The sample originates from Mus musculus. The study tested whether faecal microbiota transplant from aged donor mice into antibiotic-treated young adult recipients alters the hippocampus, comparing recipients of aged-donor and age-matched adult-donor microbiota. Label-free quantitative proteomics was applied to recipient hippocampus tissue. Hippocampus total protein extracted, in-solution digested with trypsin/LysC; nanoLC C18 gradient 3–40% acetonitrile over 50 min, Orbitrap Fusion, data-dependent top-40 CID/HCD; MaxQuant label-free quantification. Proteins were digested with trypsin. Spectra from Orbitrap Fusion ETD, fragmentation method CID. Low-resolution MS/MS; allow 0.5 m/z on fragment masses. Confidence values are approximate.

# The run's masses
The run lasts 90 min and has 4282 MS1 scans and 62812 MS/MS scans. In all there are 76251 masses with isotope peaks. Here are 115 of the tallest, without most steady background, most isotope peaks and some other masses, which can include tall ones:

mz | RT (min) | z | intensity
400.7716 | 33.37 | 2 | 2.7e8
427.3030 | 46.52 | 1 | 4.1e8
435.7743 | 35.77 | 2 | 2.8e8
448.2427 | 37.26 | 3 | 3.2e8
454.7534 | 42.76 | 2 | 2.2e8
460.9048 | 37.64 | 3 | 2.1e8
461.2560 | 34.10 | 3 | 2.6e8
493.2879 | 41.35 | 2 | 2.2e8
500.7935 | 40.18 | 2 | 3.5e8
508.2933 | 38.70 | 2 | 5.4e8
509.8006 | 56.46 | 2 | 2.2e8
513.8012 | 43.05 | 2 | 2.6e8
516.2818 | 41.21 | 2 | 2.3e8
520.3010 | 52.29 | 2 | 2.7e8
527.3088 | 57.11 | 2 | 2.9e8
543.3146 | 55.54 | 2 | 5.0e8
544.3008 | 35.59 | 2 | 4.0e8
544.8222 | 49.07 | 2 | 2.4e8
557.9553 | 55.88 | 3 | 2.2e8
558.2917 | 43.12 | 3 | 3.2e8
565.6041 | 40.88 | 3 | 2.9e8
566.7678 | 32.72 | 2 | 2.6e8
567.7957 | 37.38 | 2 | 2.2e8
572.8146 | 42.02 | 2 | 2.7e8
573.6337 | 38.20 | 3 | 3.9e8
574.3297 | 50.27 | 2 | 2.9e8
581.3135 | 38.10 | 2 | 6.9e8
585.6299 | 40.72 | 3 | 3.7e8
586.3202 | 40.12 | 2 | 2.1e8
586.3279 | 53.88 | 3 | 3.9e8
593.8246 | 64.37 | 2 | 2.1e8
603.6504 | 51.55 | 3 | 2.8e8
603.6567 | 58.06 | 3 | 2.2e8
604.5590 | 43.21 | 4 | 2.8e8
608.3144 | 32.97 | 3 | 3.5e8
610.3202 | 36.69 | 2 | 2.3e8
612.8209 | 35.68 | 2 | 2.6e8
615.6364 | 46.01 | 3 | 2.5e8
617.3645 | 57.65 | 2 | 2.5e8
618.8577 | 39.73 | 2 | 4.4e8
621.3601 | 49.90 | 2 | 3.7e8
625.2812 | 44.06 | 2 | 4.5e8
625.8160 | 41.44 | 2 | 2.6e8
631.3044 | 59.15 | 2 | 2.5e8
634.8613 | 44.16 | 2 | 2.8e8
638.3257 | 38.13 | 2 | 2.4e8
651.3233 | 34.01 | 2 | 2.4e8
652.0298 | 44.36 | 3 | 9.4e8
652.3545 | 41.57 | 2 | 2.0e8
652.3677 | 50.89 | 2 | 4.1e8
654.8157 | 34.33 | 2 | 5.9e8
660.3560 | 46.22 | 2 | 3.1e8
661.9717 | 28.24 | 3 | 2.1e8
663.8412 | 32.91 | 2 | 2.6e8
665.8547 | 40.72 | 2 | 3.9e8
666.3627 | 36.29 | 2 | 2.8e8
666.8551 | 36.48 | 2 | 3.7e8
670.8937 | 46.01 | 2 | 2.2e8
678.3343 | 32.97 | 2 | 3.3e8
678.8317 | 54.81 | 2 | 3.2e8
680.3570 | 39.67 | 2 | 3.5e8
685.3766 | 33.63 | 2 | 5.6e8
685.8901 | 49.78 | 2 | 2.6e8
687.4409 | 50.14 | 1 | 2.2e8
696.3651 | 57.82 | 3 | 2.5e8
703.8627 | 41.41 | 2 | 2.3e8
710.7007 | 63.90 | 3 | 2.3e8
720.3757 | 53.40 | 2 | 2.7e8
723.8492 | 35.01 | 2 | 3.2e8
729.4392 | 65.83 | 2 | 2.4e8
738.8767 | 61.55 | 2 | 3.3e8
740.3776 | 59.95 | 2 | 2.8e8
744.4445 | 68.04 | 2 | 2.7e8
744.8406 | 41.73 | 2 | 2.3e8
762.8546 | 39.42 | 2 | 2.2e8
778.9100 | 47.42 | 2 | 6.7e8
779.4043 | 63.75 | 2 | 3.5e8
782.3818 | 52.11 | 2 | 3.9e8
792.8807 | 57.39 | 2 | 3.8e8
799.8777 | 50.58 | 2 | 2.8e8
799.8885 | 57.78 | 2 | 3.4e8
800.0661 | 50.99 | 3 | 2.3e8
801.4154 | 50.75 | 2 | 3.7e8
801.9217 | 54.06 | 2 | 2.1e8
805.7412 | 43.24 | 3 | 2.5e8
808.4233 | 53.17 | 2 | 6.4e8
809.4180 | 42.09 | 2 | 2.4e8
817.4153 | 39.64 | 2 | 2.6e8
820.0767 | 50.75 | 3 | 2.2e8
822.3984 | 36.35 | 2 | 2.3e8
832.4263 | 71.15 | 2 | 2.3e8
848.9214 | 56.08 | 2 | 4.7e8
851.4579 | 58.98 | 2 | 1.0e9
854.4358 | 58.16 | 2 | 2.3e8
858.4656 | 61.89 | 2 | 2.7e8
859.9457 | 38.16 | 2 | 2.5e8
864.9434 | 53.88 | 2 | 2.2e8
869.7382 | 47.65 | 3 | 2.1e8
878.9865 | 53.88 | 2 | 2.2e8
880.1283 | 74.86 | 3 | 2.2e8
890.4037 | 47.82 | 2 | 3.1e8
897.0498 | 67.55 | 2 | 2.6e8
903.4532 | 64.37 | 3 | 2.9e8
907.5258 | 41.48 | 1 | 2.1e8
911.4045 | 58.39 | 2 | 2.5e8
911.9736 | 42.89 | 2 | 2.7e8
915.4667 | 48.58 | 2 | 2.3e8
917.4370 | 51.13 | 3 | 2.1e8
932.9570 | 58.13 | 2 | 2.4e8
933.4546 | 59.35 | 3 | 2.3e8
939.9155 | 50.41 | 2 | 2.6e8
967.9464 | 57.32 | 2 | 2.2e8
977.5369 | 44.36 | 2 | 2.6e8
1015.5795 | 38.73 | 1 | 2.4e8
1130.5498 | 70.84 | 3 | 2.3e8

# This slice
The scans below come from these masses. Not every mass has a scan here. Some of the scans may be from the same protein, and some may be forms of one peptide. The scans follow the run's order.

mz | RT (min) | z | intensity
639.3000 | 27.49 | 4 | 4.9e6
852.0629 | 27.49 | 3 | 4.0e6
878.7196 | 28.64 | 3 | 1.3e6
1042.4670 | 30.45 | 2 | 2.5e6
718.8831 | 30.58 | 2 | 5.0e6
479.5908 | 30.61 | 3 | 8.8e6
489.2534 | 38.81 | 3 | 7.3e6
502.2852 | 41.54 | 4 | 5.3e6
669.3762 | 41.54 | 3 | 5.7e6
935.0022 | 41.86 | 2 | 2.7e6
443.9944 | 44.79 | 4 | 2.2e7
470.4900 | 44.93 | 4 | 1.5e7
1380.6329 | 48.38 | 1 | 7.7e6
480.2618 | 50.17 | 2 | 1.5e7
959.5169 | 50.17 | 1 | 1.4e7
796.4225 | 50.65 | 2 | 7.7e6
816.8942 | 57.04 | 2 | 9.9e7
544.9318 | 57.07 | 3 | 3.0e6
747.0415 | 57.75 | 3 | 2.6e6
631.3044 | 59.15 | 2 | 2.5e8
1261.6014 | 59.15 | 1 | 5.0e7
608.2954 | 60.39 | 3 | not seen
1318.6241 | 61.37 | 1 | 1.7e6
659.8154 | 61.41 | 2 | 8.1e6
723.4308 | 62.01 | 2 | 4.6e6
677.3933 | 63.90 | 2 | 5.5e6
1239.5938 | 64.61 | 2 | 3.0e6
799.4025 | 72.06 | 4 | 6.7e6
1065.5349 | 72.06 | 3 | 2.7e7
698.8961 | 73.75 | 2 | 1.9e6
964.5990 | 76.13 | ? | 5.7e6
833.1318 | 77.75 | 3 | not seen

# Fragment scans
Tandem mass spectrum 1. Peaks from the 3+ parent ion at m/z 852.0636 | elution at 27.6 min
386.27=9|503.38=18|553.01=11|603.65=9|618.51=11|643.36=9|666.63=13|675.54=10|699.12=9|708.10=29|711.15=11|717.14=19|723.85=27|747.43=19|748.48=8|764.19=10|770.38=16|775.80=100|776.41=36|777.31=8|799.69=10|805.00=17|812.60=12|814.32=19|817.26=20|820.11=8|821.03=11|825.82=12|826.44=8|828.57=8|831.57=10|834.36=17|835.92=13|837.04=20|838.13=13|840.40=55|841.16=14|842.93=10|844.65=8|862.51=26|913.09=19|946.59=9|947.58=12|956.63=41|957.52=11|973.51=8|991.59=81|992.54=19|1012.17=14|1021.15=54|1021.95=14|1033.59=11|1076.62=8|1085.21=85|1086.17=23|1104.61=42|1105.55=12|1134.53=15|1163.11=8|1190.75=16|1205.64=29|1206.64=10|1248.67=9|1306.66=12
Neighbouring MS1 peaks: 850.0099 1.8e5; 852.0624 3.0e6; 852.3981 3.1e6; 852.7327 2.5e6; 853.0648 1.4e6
Ranking:
* NDGVKESSESTNTTIEDEDTKVR [confident]
Source protein: Calcium/calmodulin-dependent protein kinase type II subunit alpha (Camk2a, P11798)
Fragment matches:
| m/z | ion |
|---|---|
| 503.38 | y4 |
| 618.51 | y5 |
| 747.43 | y6 |
| 862.51 | y7 |
| 991.59 | y8 |
| 1104.61 | y9 |
| 553.01 | y9²⁺ |
| 1205.64 | y10 |
| 1306.66 | y11 |
| 711.15 | y12²⁺ |
| 805.00 | y14²⁺ |
| 913.09 | y16²⁺ |
| 956.63 | y17²⁺ |
| 1021.15 | y18²⁺ |
| 1085.21 | y19²⁺ |
| 1163.11 | y21²⁺ |
| 775.80 | y21³⁺ |
| 386.27 | b4 |
| 643.36 | b6 |
| 946.59 | b9 |
| 1033.59 | b10 |
| 1134.53 | b11 |
| 1248.67 | b12 |
| 675.54 | b13²⁺ |
| 1190.75 | b22²⁺ |
| 844.65 | y7-H2O |
| 973.51 | y8-H2O |
| 748.48 | y6 M+1 |
| 992.54 | y8 M+1 |
| 1105.55 | y9 M+1 |
| 1206.64 | y10 M+1 |

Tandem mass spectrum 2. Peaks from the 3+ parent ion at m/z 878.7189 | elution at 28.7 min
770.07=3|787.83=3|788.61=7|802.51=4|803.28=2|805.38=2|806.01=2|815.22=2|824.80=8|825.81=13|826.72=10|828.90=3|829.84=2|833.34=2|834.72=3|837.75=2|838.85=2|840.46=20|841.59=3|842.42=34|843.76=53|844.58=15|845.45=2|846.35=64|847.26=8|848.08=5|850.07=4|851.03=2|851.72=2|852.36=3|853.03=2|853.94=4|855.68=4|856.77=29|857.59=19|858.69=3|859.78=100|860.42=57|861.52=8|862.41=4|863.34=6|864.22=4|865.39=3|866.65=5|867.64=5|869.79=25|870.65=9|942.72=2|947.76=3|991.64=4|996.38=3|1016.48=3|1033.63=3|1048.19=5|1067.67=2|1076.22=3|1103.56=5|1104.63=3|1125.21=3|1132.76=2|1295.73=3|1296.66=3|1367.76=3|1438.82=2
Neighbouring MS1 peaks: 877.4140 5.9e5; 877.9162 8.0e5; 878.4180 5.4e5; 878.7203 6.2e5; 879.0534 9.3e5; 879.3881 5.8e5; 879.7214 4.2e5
Ranking:
* NDGVKESSEST[Phospho]NTTIEDEDTKVR [doubtful]
* NDGVKESSESTNTT[Phospho]IEDEDTKVR [doubtful]
* NDGVKES[Phospho]SESTNTTIEDEDTKVR [doubtful]
* NDGVKESSES[Phospho]TNTTIEDEDTKVR [doubtful]
Source protein: Calcium/calmodulin-dependent protein kinase type II subunit alpha (Camk2a, P11798), if the peptide is right
Fragment matches (best match):
| m/z | ion |
|---|---|
| 860.42 | y15-H3PO4²⁺ |
| 846.35 | parent-H3PO4³⁺ |

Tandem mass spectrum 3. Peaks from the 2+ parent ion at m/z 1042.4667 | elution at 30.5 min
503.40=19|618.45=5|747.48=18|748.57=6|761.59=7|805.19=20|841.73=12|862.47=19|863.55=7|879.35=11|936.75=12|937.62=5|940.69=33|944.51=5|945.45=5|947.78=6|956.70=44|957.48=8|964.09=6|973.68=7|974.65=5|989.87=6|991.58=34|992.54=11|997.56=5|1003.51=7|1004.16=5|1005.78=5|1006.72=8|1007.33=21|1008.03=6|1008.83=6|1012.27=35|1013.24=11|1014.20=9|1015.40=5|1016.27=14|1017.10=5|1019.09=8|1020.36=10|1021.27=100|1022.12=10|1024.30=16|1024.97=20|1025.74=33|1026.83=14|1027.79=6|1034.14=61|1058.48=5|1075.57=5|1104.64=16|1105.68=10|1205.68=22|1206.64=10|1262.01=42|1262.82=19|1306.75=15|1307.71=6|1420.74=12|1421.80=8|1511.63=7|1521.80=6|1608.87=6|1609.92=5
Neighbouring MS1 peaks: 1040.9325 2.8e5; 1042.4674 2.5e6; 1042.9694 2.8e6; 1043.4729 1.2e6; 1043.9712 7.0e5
Compared with scan 1, the neutral mass is about 470.25 Da lighter. Recurring here: scan 1's y6, y7, y8, y9, y10, y11, y14²⁺ and y17²⁺.
Ranking:
* [Carbamyl]-ESSESTNTTIEDEDTKVR [fairly confident]
Source protein: Calcium/calmodulin-dependent protein kinase type II subunit alpha (Camk2a, P11798)
Fragment matches:
| m/z | ion |
|---|---|
| 503.40 | y4 |
| 618.45 | y5 |
| 747.48 | y6 |
| 862.47 | y7 |
| 991.58 | y8 |
| 1104.64 | y9 |
| 1205.68 | y10 |
| 1306.75 | y11 |
| 1420.74 | y12 |
| 1521.80 | y13 |
| 761.59 | y13²⁺ |
| 1608.87 | y14 |
| 805.19 | y14²⁺ |
| 956.70 | y17²⁺ |
| 879.35 | b8 |
| 973.68 | y8-H2O |
| 1075.57 | b10-H2O |
| 748.57 | y6 M+1 |
| 863.55 | y7 M+1 |
| 974.65 | y8-H2O M+1 |
| 992.54 | y8 M+1 |
| 1105.68 | y9 M+1 |
| 1206.64 | y10 M+1 |
| 1307.71 | y11 M+1 |
| 1421.80 | y12 M+1 |
| 1609.92 | y14 M+1 |

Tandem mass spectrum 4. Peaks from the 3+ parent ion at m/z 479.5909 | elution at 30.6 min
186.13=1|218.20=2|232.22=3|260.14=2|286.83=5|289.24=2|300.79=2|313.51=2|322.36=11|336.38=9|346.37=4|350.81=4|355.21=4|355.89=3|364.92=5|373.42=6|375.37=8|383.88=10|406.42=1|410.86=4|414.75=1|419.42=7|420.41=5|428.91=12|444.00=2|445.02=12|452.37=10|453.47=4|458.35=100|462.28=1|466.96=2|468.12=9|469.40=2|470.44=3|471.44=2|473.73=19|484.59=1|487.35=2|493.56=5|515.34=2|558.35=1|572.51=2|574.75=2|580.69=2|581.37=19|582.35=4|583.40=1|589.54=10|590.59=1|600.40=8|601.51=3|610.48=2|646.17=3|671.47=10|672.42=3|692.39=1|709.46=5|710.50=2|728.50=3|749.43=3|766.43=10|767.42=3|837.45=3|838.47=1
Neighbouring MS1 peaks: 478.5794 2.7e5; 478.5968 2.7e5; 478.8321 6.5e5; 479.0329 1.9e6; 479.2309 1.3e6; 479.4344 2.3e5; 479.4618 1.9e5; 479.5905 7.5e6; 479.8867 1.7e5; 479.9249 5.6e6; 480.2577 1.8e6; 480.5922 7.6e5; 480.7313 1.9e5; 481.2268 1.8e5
Ranking:
* C[Carbamidomethyl]VKVLAGQEYAAK [confident]
Source protein: Calcium/calmodulin-dependent protein kinase type II subunit alpha (Camk2a, P11798)
Fragment matches:
| m/z | ion |
|---|---|
| 452.37 | y4 |
| 581.37 | y5 |
| 709.46 | y6 |
| 355.21 | y6²⁺ |
| 766.43 | y7 |
| 383.88 | y7²⁺ |
| 837.45 | y8 |
| 419.42 | y8²⁺ |
| 589.54 | y11²⁺ |
| 260.14 | b2 |
| 600.40 | b5 |
| 671.47 | b6 |
| 336.38 | b6²⁺ |
| 728.50 | b7 |
| 364.92 | b7²⁺ |
| 428.91 | b8²⁺ |
| 493.56 | b9²⁺ |
| 610.48 | b11²⁺ |
| 749.43 | y7-NH3 |
| 232.22 | a2 |
| 473.73 | parent-H2O³⁺ |
| 453.47 | y4 M+1 |
| 601.51 | b5 M+1 |
| 672.42 | b6 M+1 |
| 767.42 | y7 M+1 |
| 838.47 | y8 M+1 |

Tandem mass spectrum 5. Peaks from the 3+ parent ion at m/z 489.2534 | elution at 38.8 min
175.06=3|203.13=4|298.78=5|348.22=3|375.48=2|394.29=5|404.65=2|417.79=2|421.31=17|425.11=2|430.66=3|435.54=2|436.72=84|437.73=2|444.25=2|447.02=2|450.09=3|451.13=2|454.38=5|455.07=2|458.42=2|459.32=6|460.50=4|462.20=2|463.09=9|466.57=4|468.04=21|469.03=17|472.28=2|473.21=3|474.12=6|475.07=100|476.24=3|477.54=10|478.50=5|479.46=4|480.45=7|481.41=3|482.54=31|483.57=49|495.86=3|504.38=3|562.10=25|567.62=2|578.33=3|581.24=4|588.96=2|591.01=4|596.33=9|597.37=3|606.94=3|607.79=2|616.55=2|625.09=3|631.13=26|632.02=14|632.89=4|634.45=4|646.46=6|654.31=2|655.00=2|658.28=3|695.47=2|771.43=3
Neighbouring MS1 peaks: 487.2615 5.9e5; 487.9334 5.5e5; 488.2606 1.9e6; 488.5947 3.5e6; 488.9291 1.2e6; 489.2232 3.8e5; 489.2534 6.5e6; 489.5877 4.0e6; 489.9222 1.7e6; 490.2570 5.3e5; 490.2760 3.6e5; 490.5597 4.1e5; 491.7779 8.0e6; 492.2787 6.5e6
Ranking:
* [Carbamyl]-DGKWQIVHFHR [fairly confident]
Source protein: Calcium/calmodulin-dependent protein kinase type II subunit alpha (Camk2a, P11798)
Fragment matches:
| m/z | ion |
|---|---|
| 175.06 | y1 |
| 459.32 | y3 |
| 596.33 | y4 |
| 695.47 | y5 |
| 348.22 | y5²⁺ |
| 562.10 | y8²⁺ |
| 436.72 | y10³⁺ |
| 658.28 | b5 |
| 771.43 | b6 |
| 483.57 | parent-H2O³⁺ |
| 597.37 | y4 M+1 |

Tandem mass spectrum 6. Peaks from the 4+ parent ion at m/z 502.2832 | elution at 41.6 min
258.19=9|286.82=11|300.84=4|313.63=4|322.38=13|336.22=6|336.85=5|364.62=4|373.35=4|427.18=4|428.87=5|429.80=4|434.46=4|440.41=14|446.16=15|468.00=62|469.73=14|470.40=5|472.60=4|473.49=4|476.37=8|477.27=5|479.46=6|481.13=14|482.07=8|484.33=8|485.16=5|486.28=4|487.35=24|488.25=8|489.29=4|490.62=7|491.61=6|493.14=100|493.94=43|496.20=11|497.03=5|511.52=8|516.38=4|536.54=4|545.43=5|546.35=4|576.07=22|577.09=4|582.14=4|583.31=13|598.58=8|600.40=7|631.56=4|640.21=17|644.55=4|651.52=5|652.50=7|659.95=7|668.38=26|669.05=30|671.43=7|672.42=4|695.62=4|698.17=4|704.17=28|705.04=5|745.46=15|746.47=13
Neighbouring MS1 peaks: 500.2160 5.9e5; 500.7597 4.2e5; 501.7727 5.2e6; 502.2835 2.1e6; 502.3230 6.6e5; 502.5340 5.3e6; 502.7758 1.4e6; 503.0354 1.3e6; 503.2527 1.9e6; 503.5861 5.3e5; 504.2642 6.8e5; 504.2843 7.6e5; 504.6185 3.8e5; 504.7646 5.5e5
Against scan 4, this peptide measures about 569.35 Da heavier. Shared peaks include that scan's b5, b6 and b9²⁺. Moved by the same mass, divided by the ion's charge: scan 4's y6²⁺ to 640.21 (y11²⁺ here), y7²⁺ to 668.38 (y12²⁺ here), y8²⁺ to 704.17 (y13²⁺ here).
Ranking:
* C[Carbamidomethyl]VKVLAGQEYAAKIINTK [confident]
Source protein: Calcium/calmodulin-dependent protein kinase type II subunit alpha (Camk2a, P11798)
Fragment matches:
| m/z | ion |
|---|---|
| 576.07 | y10²⁺ |
| 640.21 | y11²⁺ |
| 668.38 | y12²⁺ |
| 446.16 | y12³⁺ |
| 704.17 | y13²⁺ |
| 469.73 | y13³⁺ |
| 487.35 | b4 |
| 600.40 | b5 |
| 671.43 | b6 |
| 493.14 | b9²⁺ |
| 484.33 | b9-H2O²⁺ |
| 511.52 | y9²⁺ or b14³⁺ |
| 583.31 | b5-NH3 or y16³⁺ |
| 488.25 | b4 M+1 |
| 672.42 | b6 M+1 |

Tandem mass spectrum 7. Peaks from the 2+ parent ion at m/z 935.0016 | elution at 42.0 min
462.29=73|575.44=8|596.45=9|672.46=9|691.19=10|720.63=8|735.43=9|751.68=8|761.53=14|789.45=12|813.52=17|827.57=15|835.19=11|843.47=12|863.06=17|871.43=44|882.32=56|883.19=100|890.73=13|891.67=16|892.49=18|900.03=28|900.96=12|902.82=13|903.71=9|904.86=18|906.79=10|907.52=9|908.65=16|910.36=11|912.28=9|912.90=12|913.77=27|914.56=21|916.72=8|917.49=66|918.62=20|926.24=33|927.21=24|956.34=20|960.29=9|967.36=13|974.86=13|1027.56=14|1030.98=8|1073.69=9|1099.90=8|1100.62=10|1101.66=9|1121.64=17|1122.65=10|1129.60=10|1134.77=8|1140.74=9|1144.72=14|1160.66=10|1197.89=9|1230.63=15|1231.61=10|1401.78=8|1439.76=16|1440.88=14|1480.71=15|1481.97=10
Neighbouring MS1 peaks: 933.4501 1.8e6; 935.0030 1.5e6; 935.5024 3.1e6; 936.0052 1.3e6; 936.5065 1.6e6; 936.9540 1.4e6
Ranking:
* LKTSPIEGLSGNPADLEK [fairly confident]
Source protein: Plasma membrane calcium-transporting ATPase 4 (Atp2b4, Q6Q477)
Fragment matches:
| m/z | ion |
|---|---|
| 575.44 | y5 |
| 672.46 | y6 |
| 843.47 | y8 |
| 1100.62 | y11 |
| 1439.76 | y14 |
| 720.63 | y14²⁺ |
| 1480.71 | b15 |
| 926.24 | parent-H2O²⁺ |
| 1101.66 | y11 M+1 |
| 1440.88 | y14 M+1 |

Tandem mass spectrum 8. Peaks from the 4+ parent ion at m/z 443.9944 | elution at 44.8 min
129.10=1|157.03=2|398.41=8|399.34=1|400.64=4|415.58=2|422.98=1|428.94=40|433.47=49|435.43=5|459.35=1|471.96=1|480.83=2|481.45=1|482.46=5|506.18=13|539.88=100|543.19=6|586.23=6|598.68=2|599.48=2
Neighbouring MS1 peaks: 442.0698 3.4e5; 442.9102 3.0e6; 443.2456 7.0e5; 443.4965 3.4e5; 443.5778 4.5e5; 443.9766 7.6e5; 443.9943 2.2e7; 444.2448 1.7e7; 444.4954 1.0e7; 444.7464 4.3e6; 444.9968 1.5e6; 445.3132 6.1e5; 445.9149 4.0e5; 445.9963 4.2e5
Ranking:
* [Carbamyl]-ITAAEALKHPWISHR [leaning]
Source protein: Calcium/calmodulin-dependent protein kinase type II subunit alpha (Camk2a, P11798), if the peptide is right
Fragment matches:
| m/z | ion |
|---|---|
| 398.41 | y6²⁺ |
| 506.18 | y13³⁺ |
| 539.88 | y14³⁺ |
| 480.83 | b9-H2O²⁺ |

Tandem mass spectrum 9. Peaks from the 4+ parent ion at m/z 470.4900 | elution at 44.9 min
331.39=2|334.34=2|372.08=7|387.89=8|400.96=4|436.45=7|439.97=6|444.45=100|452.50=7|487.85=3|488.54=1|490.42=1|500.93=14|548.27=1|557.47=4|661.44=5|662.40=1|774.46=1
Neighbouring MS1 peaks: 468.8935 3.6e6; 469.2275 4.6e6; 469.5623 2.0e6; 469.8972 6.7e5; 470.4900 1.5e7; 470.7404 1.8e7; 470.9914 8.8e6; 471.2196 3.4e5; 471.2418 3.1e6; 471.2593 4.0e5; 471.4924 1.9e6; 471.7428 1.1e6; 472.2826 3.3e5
Ranking:
* RFDEILEASDGIM[Carbamidomethyl]VAR [doubtful]
Source protein: Pyruvate kinase PKM (Pkm, P52480), if the peptide is right
Fragment matches:
| m/z | ion |
|---|---|
| 548.27 | b4 |
| 661.44 | b5 |
| 774.46 | b6 |
| 387.89 | b6²⁺ |
| 452.50 | b7²⁺ |
| 487.85 | b8²⁺ |
| 444.45 | y8-H2O²⁺ |
| 662.40 | b5 M+1 |

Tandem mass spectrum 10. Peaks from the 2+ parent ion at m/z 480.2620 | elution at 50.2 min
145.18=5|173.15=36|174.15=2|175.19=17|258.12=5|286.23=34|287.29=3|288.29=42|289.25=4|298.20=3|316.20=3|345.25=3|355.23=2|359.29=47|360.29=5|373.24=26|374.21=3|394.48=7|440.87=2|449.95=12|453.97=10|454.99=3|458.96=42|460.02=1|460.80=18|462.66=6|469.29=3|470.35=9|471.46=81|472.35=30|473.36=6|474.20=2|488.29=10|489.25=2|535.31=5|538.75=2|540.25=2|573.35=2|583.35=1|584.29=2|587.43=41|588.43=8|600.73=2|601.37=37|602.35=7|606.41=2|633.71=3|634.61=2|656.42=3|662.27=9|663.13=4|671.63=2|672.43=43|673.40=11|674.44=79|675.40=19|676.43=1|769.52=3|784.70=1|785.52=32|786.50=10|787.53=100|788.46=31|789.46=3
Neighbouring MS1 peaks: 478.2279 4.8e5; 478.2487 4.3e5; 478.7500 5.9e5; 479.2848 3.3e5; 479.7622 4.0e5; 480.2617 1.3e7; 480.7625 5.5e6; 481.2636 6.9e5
Ranking:
* [Acetyl]-MLWQALR [confident]
Source protein: Cationic amino acid transporter 3 (Slc7a3, P70423)
Fragment matches:
| m/z | ion |
|---|---|
| 175.19 | y1 |
| 288.29 | y2 |
| 359.29 | y3 |
| 673.40 | y5 |
| 786.50 | y6 |
| 601.37 | b4 |
| 672.43 | b5 |
| 785.52 | b6 |
| 470.35 | y4-NH3 |
| 656.42 | y5-NH3 |
| 769.52 | y6-NH3 |
| 583.35 | b4-H2O |
| 584.29 | b4-NH3 |
| 573.35 | a4 |
| 471.46 | parent-H2O²⁺ |
| 360.29 | y3 M+1 |
| 602.35 | b4 M+1 |

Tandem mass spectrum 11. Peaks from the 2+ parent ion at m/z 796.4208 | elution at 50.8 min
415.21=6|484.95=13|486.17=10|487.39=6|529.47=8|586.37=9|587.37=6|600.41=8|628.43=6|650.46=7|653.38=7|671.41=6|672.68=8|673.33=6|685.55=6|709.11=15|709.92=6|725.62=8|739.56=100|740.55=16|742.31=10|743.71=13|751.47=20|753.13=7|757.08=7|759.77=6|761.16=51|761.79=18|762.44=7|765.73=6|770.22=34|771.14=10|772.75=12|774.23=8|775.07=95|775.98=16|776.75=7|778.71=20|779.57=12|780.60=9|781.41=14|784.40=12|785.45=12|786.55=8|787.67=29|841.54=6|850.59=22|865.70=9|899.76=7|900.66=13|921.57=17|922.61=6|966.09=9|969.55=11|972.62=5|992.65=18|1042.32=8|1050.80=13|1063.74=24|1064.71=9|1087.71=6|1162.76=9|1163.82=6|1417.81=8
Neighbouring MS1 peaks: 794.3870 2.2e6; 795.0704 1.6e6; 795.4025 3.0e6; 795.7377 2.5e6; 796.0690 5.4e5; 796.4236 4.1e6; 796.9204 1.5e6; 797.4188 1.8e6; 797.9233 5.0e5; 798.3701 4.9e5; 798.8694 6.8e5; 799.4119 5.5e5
Ranking:
* [Carbamyl]-APSMVAAAVTYSKPR [leaning]
Source protein: ATP synthase F(0) complex subunit g, mitochondrial (Atp5mg, Q9CPQ8), if the peptide is right
Fragment matches:
| m/z | ion |
|---|---|
| 487.39 | y4 |
| 650.46 | y5 |
| 751.47 | y6 |
| 850.59 | y7 |
| 921.57 | y8 |
| 992.65 | y9 |
| 1063.74 | y10 |
| 1162.76 | y11 |
| 739.56 | y14²⁺ |
| 529.47 | b5 |
| 600.41 | b6 |
| 671.41 | b7 |
| 742.31 | b8 |
| 841.54 | b9 |
| 1417.81 | b14 |
| 653.38 | b7-H2O |
| 1087.71 | b11-H2O |
| 787.67 | parent-H2O²⁺ |
| 922.61 | y8 M+1 |
| 1064.71 | y10 M+1 |
| 1163.82 | y11 M+1 |

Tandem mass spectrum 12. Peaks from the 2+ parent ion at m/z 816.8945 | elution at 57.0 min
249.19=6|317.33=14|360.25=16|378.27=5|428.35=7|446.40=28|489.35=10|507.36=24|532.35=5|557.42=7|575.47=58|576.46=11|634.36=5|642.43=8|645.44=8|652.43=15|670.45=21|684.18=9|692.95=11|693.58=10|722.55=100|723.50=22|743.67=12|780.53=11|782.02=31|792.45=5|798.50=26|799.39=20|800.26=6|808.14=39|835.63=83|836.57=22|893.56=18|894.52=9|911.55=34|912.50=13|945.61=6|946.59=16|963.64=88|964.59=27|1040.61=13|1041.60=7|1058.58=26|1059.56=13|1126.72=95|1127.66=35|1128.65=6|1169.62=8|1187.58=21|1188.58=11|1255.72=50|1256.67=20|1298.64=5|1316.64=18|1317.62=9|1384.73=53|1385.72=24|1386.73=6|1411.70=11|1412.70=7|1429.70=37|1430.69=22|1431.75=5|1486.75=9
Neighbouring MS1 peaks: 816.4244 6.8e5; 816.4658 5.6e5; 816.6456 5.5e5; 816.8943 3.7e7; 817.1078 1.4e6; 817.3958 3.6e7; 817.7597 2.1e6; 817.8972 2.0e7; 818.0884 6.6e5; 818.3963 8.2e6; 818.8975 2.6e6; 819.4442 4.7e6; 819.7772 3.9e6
Ranking:
* FTEEYQLFEELGK [confident]
Source protein: Calcium/calmodulin-dependent protein kinase type II subunit alpha (Camk2a, P11798)
Fragment matches:
| m/z | ion |
|---|---|
| 317.33 | y3 |
| 446.40 | y4 |
| 575.47 | y5 |
| 722.55 | y6 |
| 835.63 | y7 |
| 963.64 | y8 |
| 1126.72 | y9 |
| 1255.72 | y10 |
| 1384.73 | y11 |
| 692.95 | y11²⁺ |
| 743.67 | y12²⁺ |
| 249.19 | b2 |
| 378.27 | b3 |
| 507.36 | b4 |
| 670.45 | b5 |
| 798.50 | b6 |
| 911.55 | b7 |
| 1058.58 | b8 |
| 1187.58 | b9 |
| 1316.64 | b10 |
| 1429.70 | b11 |
| 1486.75 | b12 |
| 428.35 | y4-H2O |
| 557.42 | y5-H2O |
| 945.61 | y8-H2O |
| 946.59 | y8-NH3 |
| 684.18 | y11-H2O²⁺ |
| 360.25 | b3-H2O |
| 489.35 | b4-H2O |
| 652.43 | b5-H2O |
| 780.53 | b6-H2O |
| 893.56 | b7-H2O |
| 1040.61 | b8-H2O |
| 1169.62 | b9-H2O |
| 1298.64 | b10-H2O |
| 1411.70 | b11-H2O |
| 642.43 | a5 |
| 808.14 | parent-H2O²⁺ |
| 576.46 | y5 M+1 |
| 723.50 | y6 M+1 |
| 836.57 | y7 M+1 |
| 912.50 | b7 M+1 |
| 964.59 | y8 M+1 |
| 1059.56 | b8 M+1 |
| 1127.66 | y9 M+1 |
| 1188.58 | b9 M+1 |
| 1256.67 | y10 M+1 |
| 1317.62 | b10 M+1 |
| 1385.72 | y11 M+1 |
| 1430.69 | b11 M+1 |

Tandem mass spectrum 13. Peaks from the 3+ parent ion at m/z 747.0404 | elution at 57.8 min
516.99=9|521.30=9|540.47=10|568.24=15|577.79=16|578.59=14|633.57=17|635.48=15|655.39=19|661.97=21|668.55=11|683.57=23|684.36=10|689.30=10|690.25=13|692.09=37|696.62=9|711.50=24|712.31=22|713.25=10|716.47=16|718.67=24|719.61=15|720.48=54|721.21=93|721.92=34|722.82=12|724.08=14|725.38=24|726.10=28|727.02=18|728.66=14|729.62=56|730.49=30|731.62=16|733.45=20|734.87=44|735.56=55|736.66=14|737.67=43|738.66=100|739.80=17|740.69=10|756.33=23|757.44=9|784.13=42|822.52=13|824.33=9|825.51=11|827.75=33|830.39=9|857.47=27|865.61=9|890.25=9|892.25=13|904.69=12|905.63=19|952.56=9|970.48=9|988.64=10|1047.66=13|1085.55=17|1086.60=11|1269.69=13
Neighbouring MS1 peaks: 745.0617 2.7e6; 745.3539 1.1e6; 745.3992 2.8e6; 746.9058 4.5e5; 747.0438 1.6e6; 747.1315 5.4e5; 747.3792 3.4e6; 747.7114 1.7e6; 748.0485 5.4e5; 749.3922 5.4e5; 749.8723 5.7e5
Ranking:
* [Carbamyl]-RIQEITEQLDITTSEYEK [leaning]
Source protein: 60 kDa heat shock protein, mitochondrial (Hspd1, P63038), if the peptide is right
Fragment matches:
| m/z | ion |
|---|---|
| 568.24 | y4 |
| 655.39 | y5 |
| 756.33 | y6 |
| 857.47 | y7 |
| 970.48 | y8 |
| 1085.55 | y9 |
| 728.66 | y12²⁺ |
| 521.30 | b8²⁺ |
| 577.79 | b9²⁺ |
| 1269.69 | b10 |
| 635.48 | b10²⁺ |
| 692.09 | b11²⁺ |
| 952.56 | y8-H2O |
| 784.13 | b13-H2O²⁺ |
| 827.75 | b14-H2O²⁺ |
| 757.44 | y6 M+1 |
| 1086.60 | y9 M+1 |

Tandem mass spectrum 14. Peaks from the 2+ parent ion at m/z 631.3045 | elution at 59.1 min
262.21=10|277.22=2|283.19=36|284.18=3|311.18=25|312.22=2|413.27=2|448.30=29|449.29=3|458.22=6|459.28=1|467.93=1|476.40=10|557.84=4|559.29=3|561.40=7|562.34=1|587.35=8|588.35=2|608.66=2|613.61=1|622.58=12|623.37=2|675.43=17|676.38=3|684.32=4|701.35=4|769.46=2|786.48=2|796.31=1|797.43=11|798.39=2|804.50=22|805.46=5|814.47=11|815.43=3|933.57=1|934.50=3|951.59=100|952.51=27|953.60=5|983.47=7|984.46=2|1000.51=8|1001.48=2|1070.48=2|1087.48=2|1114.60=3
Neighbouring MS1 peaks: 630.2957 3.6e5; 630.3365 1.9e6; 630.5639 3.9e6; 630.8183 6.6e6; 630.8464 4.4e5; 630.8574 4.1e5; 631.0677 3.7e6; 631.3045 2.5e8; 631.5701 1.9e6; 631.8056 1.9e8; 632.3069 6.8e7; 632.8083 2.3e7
Ranking:
* FYFENLWSR [confident]
Source protein: Calcium/calmodulin-dependent protein kinase type II subunit alpha (Camk2a, P11798)
Fragment matches:
| m/z | ion |
|---|---|
| 262.21 | y2 |
| 448.30 | y3 |
| 561.40 | y4 |
| 675.43 | y5 |
| 804.50 | y6 |
| 951.59 | y7 |
| 476.40 | y7²⁺ |
| 1114.60 | y8 |
| 557.84 | y8²⁺ |
| 311.18 | b2 |
| 458.22 | b3 |
| 587.35 | b4 |
| 701.35 | b5 |
| 814.47 | b6 |
| 1000.51 | b7 |
| 1087.48 | b8 |
| 933.57 | y7-H2O |
| 934.50 | y7-NH3 |
| 684.32 | b5-NH3 |
| 797.43 | b6-NH3 |
| 983.47 | b7-NH3 |
| 1070.48 | b8-NH3 |
| 283.19 | a2 |
| 559.29 | a4 |
| 622.58 | parent-H2O²⁺ |
| 449.29 | y3 M+1 |
| 459.28 | b3 M+1 |
| 562.34 | y4 M+1 |
| 588.35 | b4 M+1 |
| 676.38 | y5 M+1 |
| 798.39 | b6-NH3 M+1 |
| 805.46 | y6 M+1 |
| 815.43 | b6 M+1 |
| 952.51 | y7 M+1 |
| 984.46 | b7-NH3 M+1 |
| 1001.48 | b7 M+1 |

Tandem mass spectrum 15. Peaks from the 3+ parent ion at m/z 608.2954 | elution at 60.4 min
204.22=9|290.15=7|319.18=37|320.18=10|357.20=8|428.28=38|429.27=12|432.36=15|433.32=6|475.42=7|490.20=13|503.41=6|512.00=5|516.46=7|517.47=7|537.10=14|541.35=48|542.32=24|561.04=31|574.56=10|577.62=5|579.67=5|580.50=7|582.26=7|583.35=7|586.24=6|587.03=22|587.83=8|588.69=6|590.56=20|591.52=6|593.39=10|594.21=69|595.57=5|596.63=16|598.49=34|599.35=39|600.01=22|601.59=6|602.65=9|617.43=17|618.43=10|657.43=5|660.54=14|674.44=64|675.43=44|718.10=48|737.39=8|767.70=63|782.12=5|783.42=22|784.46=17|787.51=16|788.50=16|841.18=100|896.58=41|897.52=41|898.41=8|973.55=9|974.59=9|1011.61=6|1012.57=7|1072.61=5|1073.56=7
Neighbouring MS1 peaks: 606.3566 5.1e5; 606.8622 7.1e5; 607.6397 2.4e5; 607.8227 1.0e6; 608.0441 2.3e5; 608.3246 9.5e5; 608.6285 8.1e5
Ranking:
* [Carbamyl]-VFVDGHQLFDFYHR [tentative]
Source protein: Galectin-related protein (Lgalsl, Q8VED9), if the peptide is right
Fragment matches:
| m/z | ion |
|---|---|
| 475.42 | y3 |
| 737.39 | y5 |
| 660.54 | y10²⁺ |
| 718.10 | y11²⁺ |
| 767.70 | y12²⁺ |
| 841.18 | y13²⁺ |
| 290.15 | b2 |
| 490.20 | y7-H2O²⁺ |
| 561.04 | y13³⁺ or b5 |
| 602.65 | parent-H2O³⁺ |

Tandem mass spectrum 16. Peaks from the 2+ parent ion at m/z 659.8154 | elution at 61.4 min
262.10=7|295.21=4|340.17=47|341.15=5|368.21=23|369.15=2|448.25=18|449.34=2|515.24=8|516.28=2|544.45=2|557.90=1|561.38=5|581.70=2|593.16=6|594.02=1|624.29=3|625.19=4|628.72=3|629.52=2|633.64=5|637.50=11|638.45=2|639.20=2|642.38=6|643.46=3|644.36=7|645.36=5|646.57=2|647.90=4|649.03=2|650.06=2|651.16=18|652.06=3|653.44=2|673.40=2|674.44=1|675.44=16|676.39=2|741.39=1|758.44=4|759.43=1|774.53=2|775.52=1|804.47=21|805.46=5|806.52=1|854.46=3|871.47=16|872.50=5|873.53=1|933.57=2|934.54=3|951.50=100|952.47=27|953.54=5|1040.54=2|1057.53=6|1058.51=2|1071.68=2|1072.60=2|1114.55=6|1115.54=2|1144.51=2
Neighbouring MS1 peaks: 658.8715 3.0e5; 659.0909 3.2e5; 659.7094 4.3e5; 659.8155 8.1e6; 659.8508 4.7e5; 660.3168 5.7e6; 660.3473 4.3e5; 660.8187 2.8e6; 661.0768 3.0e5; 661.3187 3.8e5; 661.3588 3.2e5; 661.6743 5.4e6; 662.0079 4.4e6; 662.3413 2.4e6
Relative to scan 14, the neutral mass is about 57.02 Da heavier. Recurring here: that scan's y2, y3, y4, y5, y6, y7 and y8. Shifted by that mass: that scan's b2 to 368.21, b3 to 515.24, b4 to 644.36, b5 to 758.44, b6 to 871.47.
Ranking:
* [Carbamidomethyl]-FYFENLWSR [fairly confident]
Source protein: Calcium/calmodulin-dependent protein kinase type II subunit alpha (Camk2a, P11798)
Fragment matches:
| m/z | ion |
|---|---|
| 262.10 | y2 |
| 448.25 | y3 |
| 561.38 | y4 |
| 675.44 | y5 |
| 804.47 | y6 |
| 951.50 | y7 |
| 1114.55 | y8 |
| 368.21 | b2 |
| 515.24 | b3 |
| 644.36 | b4 |
| 758.44 | b5 |
| 871.47 | b6 |
| 1057.53 | b7 |
| 1144.51 | b8 |
| 934.54 | y7-NH3 |
| 854.46 | b6-NH3 |
| 1040.54 | b7-NH3 |
| 340.17 | a2 |
| 651.16 | parent-H2O²⁺ |
| 369.15 | b2 M+1 |
| 449.34 | y3 M+1 |
| 516.28 | b3 M+1 |
| 676.39 | y5 M+1 |
| 759.43 | b5 M+1 |
| 805.46 | y6 M+1 |
| 872.50 | b6 M+1 |
| 952.47 | y7 M+1 |
| 1058.51 | b7 M+1 |
| 1115.54 | y8 M+1 |

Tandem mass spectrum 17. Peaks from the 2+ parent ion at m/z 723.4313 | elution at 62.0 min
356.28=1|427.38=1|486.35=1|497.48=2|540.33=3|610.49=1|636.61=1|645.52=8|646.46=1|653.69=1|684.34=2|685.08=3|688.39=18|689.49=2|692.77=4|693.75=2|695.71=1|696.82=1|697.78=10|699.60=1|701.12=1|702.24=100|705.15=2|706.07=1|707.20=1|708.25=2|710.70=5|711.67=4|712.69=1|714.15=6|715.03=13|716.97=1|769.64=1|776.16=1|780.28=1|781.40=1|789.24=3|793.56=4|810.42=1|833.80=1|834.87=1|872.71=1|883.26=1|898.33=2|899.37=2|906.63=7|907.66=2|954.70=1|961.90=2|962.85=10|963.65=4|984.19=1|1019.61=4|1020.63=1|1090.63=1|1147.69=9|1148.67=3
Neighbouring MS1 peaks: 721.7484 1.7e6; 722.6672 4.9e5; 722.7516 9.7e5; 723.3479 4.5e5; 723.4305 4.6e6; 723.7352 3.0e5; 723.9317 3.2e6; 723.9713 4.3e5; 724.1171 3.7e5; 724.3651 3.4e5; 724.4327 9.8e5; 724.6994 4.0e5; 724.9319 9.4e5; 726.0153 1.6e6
Ranking:
* [Carbamidomethyl]-LKGAILTTMLATR [leaning]
Source protein: Calcium/calmodulin-dependent protein kinase type II subunit alpha (Camk2a, P11798) (or a close relative), if the peptide is right
Fragment matches:
| m/z | ion |
|---|---|
| 793.56 | y7 |
| 906.63 | y8 |
| 1019.61 | y9 |
| 1147.69 | y11 |
| 540.33 | b5 |
| 907.66 | y8 M+1 |
| 1020.63 | y9 M+1 |
| 1148.67 | y11 M+1 |

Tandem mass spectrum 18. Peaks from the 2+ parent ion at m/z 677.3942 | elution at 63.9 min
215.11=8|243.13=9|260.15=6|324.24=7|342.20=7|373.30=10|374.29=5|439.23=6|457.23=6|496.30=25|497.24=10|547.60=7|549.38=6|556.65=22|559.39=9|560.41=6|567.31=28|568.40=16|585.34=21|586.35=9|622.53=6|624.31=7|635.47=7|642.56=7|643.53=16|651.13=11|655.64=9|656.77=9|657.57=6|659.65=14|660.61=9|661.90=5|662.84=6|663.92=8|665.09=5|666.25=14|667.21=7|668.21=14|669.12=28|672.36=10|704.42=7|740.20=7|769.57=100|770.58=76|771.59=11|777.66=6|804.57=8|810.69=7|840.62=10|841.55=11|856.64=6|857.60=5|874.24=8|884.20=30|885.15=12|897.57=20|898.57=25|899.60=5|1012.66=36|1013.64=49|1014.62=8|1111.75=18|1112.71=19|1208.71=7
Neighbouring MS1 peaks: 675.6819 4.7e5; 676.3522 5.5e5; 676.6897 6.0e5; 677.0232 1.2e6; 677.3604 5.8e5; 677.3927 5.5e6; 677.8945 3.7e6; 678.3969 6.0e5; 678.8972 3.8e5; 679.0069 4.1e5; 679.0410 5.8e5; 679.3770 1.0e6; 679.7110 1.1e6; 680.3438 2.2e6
Ranking:
* ELVDGAPLWLLK [confident]
Source protein: F-box only protein 2 (Fbxo2, Q80UW2)
Fragment matches:
| m/z | ion |
|---|---|
| 260.15 | y2 |
| 373.30 | y3 |
| 559.39 | y4 |
| 672.36 | y5 |
| 769.57 | y6 |
| 840.62 | y7 |
| 897.57 | y8 |
| 1012.66 | y9 |
| 1111.75 | y10 |
| 556.65 | y10²⁺ |
| 243.13 | b2 |
| 342.20 | b3 |
| 457.23 | b4 |
| 585.34 | b6 |
| 324.24 | b3-H2O |
| 439.23 | b4-H2O |
| 496.30 | b5-H2O |
| 567.31 | b6-H2O |
| 215.11 | a2 |
| 497.24 | b5-H2O M+1 |
| 586.35 | b6 M+1 |

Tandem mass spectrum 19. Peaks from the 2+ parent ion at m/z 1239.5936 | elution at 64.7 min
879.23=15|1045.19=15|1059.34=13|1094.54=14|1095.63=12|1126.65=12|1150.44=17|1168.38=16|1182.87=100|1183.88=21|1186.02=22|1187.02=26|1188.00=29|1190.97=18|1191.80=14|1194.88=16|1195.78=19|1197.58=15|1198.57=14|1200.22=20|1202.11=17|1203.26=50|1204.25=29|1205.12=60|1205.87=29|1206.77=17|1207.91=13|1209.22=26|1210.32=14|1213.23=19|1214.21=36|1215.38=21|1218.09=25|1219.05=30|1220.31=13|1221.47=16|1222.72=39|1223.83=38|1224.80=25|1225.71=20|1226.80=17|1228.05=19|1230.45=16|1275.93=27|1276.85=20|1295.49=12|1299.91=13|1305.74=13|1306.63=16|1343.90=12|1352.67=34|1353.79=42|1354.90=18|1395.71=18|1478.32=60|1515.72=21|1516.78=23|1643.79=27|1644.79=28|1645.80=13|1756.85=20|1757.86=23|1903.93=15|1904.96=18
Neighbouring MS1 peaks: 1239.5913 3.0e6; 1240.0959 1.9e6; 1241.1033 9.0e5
Against scan 12, the neutral mass is about 845.40 Da heavier. Shared peaks include scan 12's y9. Moved by the same mass: scan 12's b2 to 1094.54 (b9 here), b4 to 1352.67 (b11 here), b5 to 1515.72 (b12 here), b6 to 1643.79 (b13 here), b7 to 1756.85 (b14 here).
Ranking:
* [Acetyl]-ATITC[Carbamidomethyl]TRFTEEYQLFEELGK [fairly confident]
Source protein: Calcium/calmodulin-dependent protein kinase type II subunit alpha (Camk2a, P11798)
Fragment matches:
| m/z | ion |
|---|---|
| 1126.65 | y9 |
| 1182.87 | y19²⁺ |
| 1094.54 | b9 |
| 1352.67 | b11 |
| 1515.72 | b12 |
| 1643.79 | b13 |
| 1756.85 | b14 |
| 1903.93 | b15 |
| 1095.63 | b9 M+1 |
| 1516.78 | b12 M+1 |
| 1644.79 | b13 M+1 |
| 1757.86 | b14 M+1 |
| 1904.96 | b15 M+1 |

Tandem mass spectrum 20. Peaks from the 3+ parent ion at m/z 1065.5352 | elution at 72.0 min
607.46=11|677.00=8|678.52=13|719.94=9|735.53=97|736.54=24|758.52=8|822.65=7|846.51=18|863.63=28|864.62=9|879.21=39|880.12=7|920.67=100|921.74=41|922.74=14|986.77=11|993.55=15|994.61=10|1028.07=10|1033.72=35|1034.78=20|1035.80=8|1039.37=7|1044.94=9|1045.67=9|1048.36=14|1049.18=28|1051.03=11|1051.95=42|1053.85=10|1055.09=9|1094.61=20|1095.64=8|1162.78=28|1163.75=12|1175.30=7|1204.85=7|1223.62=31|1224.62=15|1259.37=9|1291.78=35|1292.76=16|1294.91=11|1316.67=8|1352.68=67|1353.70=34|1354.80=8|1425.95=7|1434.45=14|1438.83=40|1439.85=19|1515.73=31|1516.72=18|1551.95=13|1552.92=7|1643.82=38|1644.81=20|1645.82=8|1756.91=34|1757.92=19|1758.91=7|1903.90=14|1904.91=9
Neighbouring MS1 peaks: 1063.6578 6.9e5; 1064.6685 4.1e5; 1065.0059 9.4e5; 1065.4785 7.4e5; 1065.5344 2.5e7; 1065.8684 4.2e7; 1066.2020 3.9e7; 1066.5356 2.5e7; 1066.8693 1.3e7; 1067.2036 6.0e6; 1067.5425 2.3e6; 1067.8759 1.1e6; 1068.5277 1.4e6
Against scan 19, the neutral mass is about 716.41 Da heavier. Recurring here: that scan's b9, b11, b12, b13, b14 and b15.
Ranking:
* [Acetyl]-ATITC[Carbamidomethyl]TRFTEEYQLFEELGKGAFSVVR [confident]
Source protein: Calcium/calmodulin-dependent protein kinase type II subunit alpha (Camk2a, P11798)
Fragment matches:
| m/z | ion |
|---|---|
| 607.46 | y5 |
| 678.52 | y6 |
| 735.53 | y7 |
| 863.63 | y8 |
| 920.67 | y9 |
| 1033.72 | y10 |
| 1162.78 | y11 |
| 1291.78 | y12 |
| 1438.83 | y13 |
| 719.94 | y13²⁺ |
| 1551.95 | y14 |
| 986.77 | y17²⁺ |
| 1051.03 | y18²⁺ |
| 1175.30 | y20²⁺ |
| 1434.45 | y24²⁺ |
| 1028.07 | y26³⁺ |
| 846.51 | b7 |
| 993.55 | b8 |
| 1094.61 | b9 |
| 1223.62 | b10 |
| 1352.68 | b11 |
| 677.00 | b11²⁺ |
| 1515.73 | b12 |
| 758.52 | b12²⁺ |
| 1643.82 | b13 |
| 822.65 | b13²⁺ |
| 1756.91 | b14 |
| 879.21 | b14²⁺ |
| 1903.90 | b15 |
| 1259.37 | b21²⁺ |
| 1294.91 | b22²⁺ or y22-H2O²⁺ |
| 736.54 | y7 M+1 |
| 864.62 | y8 M+1 |
| 921.74 | y9 M+1 |
| 994.61 | b8 M+1 |
| 1034.78 | y10 M+1 |
| 1095.64 | b9 M+1 |
| 1163.75 | y11 M+1 |
| 1224.62 | b10 M+1 |
| 1292.76 | y12 M+1 |
| 1353.70 | b11 M+1 |
| 1439.85 | y13 M+1 |
| 1516.72 | b12 M+1 |
| 1552.92 | y14 M+1 |
| 1644.81 | b13 M+1 |
| 1757.92 | b14 M+1 |
| 1904.91 | b15 M+1 |

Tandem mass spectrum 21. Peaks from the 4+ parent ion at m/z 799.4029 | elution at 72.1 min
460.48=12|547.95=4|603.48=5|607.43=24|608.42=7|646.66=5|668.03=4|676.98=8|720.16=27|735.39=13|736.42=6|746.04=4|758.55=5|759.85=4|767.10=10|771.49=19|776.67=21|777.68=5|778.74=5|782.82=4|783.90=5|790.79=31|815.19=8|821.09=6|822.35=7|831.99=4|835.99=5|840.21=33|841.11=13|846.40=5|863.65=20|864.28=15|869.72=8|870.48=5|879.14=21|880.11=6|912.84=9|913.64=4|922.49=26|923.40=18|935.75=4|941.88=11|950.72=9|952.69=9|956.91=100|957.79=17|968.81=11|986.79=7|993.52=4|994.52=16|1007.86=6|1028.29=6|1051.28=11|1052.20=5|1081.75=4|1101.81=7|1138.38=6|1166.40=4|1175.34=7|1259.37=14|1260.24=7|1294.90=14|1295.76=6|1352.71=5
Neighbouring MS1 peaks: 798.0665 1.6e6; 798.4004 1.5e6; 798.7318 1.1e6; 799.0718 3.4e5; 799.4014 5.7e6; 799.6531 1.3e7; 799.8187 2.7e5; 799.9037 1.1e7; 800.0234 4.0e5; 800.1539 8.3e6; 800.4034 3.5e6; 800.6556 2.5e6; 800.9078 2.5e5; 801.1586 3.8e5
The same neutral mass as scan 20, at another charge and at about the same time. The peaks in common include scan 20's b21²⁺, y5, y7, y8, y13²⁺, y17²⁺, y18²⁺ and y20²⁺.
Ranking:
* [Acetyl]-ATITC[Carbamidomethyl]TRFTEEYQLFEELGKGAFSVVR [confident]
Source protein: Calcium/calmodulin-dependent protein kinase type II subunit alpha (Camk2a, P11798)
Fragment matches:
| m/z | ion |
|---|---|
| 460.48 | y4 |
| 607.43 | y5 |
| 735.39 | y7 |
| 863.65 | y8 |
| 720.16 | y13²⁺ |
| 776.67 | y14²⁺ |
| 922.49 | y16²⁺ |
| 986.79 | y17²⁺ |
| 1051.28 | y18²⁺ |
| 1101.81 | y19²⁺ |
| 1175.34 | y20²⁺ |
| 869.72 | y22³⁺ |
| 956.91 | y24³⁺ |
| 994.52 | y25³⁺ |
| 846.40 | b7 |
| 993.52 | b8 |
| 547.95 | b9²⁺ |
| 1352.71 | b11 |
| 676.98 | b11²⁺ |
| 758.55 | b12²⁺ |
| 879.14 | b14²⁺ |
| 952.69 | b15²⁺ |
| 1081.75 | b17²⁺ |
| 1138.38 | b18²⁺ |
| 1259.37 | b21²⁺ |
| 941.88 | b24³⁺ |
| 840.21 | b21³⁺ or y15²⁺ |
| 1294.90 | b22²⁺ or y22-H2O²⁺ |
| 608.42 | y5 M+1 |
| 736.42 | y7 M+1 |

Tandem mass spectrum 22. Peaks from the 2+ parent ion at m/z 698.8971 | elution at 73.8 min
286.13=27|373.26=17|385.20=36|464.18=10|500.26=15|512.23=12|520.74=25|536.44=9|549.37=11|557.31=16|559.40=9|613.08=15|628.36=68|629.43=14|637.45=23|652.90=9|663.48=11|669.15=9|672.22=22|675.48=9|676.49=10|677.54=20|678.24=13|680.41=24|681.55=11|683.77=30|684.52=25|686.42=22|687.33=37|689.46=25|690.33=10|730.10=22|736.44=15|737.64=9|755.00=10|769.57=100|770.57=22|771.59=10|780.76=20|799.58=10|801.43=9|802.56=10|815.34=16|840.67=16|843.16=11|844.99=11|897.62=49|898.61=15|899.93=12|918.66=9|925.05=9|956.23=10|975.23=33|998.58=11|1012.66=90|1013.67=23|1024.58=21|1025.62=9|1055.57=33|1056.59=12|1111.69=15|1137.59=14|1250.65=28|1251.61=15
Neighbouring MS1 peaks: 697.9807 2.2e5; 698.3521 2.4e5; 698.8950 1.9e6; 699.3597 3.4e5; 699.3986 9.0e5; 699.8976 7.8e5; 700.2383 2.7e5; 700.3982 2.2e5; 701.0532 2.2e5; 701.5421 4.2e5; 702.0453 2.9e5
Relative to scan 18, the neutral mass is about 43.01 Da heavier. Recurring here: scan 18's y3, y4, y6, y7, y8, y9 and y10. Moved by the same mass: that scan's b2 to 286.13, b3 to 385.20, b4 to 500.26, b6 to 628.36.
Ranking:
* [Carbamyl]-ELVDGAPLWLLK [fairly confident]
Source protein: F-box only protein 2 (Fbxo2, Q80UW2)
Fragment matches:
| m/z | ion |
|---|---|
| 373.26 | y3 |
| 559.40 | y4 |
| 769.57 | y6 |
| 840.67 | y7 |
| 897.62 | y8 |
| 1012.66 | y9 |
| 1111.69 | y10 |
| 613.08 | y11²⁺ |
| 286.13 | b2 |
| 385.20 | b3 |
| 500.26 | b4 |
| 557.31 | b5 |
| 628.36 | b6 |
| 1024.58 | b9 |
| 1137.59 | b10 |
| 1250.65 | b11 |
| 629.43 | b6 M+1 |
| 770.57 | y6 M+1 |
| 898.61 | y8 M+1 |
| 1013.67 | y9 M+1 |
| 1025.62 | b9 M+1 |
| 1251.61 | b11 M+1 |

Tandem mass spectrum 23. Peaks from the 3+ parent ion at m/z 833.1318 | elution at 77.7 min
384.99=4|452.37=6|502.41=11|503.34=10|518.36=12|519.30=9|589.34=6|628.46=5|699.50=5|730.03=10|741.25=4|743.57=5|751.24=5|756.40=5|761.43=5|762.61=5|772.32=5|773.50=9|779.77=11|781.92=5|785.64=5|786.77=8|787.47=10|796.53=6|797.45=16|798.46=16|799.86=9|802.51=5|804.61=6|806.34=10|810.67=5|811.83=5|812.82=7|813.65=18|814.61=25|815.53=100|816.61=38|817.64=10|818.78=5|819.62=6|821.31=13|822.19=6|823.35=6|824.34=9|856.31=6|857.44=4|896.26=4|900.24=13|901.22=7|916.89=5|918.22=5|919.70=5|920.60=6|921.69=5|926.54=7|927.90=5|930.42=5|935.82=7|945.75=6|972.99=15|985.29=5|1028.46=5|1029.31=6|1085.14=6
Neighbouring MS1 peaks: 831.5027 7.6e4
Ranking:
* [Carbamyl]-TALLDAAGVASLLTTAEAVVTEIPK [doubtful]
Source protein: 60 kDa heat shock protein, mitochondrial (Hspd1, P63038), if the peptide is right
Fragment matches:
| m/z | ion |
|---|---|
| 786.77 | y15²⁺ |
| 900.24 | y18²⁺ |
| 1085.14 | y22²⁺ |
| 628.46 | b6 |
| 699.50 | b7 |
| 756.40 | b8 |
| 926.54 | b10 |
| 821.31 | b17²⁺ |

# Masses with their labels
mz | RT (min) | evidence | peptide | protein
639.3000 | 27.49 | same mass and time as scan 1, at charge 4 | NDGVKESSESTNTTIEDEDTKVR | Camk2a
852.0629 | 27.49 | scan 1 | NDGVKESSESTNTTIEDEDTKVR | Camk2a
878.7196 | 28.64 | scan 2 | NDGVKESSEST[Phospho]NTTIEDEDTKVR (only a guess) | Camk2a, if the peptide is right
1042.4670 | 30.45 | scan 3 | [Carbamyl]-ESSESTNTTIEDEDTKVR | Camk2a
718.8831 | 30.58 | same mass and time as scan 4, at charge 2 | C[Carbamidomethyl]VKVLAGQEYAAK | Camk2a
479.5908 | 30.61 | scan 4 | C[Carbamidomethyl]VKVLAGQEYAAK | Camk2a
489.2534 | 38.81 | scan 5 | [Carbamyl]-DGKWQIVHFHR | Camk2a
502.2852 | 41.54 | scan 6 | C[Carbamidomethyl]VKVLAGQEYAAKIINTK | Camk2a
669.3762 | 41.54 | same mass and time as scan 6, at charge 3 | C[Carbamidomethyl]VKVLAGQEYAAKIINTK | Camk2a
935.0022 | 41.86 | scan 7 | LKTSPIEGLSGNPADLEK | Atp2b4
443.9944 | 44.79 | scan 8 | [Carbamyl]-ITAAEALKHPWISHR (uncertain) | Camk2a, if the peptide is right
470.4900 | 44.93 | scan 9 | RFDEILEASDGIM[Carbamidomethyl]VAR (only a guess) | Pkm, if the peptide is right
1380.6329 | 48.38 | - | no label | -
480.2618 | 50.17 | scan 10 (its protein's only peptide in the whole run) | [Acetyl]-MLWQALR | Slc7a3 (rests on one peptide)
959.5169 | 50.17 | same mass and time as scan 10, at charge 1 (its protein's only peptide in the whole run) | [Acetyl]-MLWQALR | Slc7a3 (rests on one peptide)
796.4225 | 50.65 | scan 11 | [Carbamyl]-APSMVAAAVTYSKPR (uncertain) | Atp5mg, if the peptide is right
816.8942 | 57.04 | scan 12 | FTEEYQLFEELGK | Camk2a
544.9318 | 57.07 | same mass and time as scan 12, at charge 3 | FTEEYQLFEELGK | Camk2a
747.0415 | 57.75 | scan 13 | [Carbamyl]-RIQEITEQLDITTSEYEK (uncertain) | Hspd1, if the peptide is right
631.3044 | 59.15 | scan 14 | FYFENLWSR | Camk2a
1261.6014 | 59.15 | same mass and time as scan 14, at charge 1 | FYFENLWSR | Camk2a
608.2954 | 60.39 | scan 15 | [Carbamyl]-VFVDGHQLFDFYHR (uncertain) | Lgalsl, if the peptide is right
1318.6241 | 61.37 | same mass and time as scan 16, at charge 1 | [Carbamidomethyl]-FYFENLWSR | Camk2a
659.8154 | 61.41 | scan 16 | [Carbamidomethyl]-FYFENLWSR | Camk2a
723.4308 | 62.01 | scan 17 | [Carbamidomethyl]-LKGAILTTMLATR (uncertain) | Camk2a (or a close relative), if the peptide is right
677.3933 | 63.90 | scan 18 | ELVDGAPLWLLK | Fbxo2
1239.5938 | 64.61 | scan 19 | [Acetyl]-ATITC[Carbamidomethyl]TRFTEEYQLFEELGK | Camk2a
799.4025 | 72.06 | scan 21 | [Acetyl]-ATITC[Carbamidomethyl]TRFTEEYQLFEELGKGAFSVVR | Camk2a
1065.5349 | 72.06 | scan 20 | [Acetyl]-ATITC[Carbamidomethyl]TRFTEEYQLFEELGKGAFSVVR | Camk2a
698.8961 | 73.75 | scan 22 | [Carbamyl]-ELVDGAPLWLLK | Fbxo2
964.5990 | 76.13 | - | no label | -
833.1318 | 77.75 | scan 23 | [Carbamyl]-TALLDAAGVASLLTTAEAVVTEIPK (only a guess) | Hspd1, if the peptide is right

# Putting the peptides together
- Scans 1, 3, 4, 5, 6, 12, 14, 16, 19, 20 and 21: 9 peptides of Calcium/calmodulin-dependent protein kinase type II subunit alpha (Camk2a, P11798). These scans cover residues 2-28, 30-47, 324-346, 397-405 and 459-469 of its 478 residues. Scans 2, 8 and 17 may belong here too.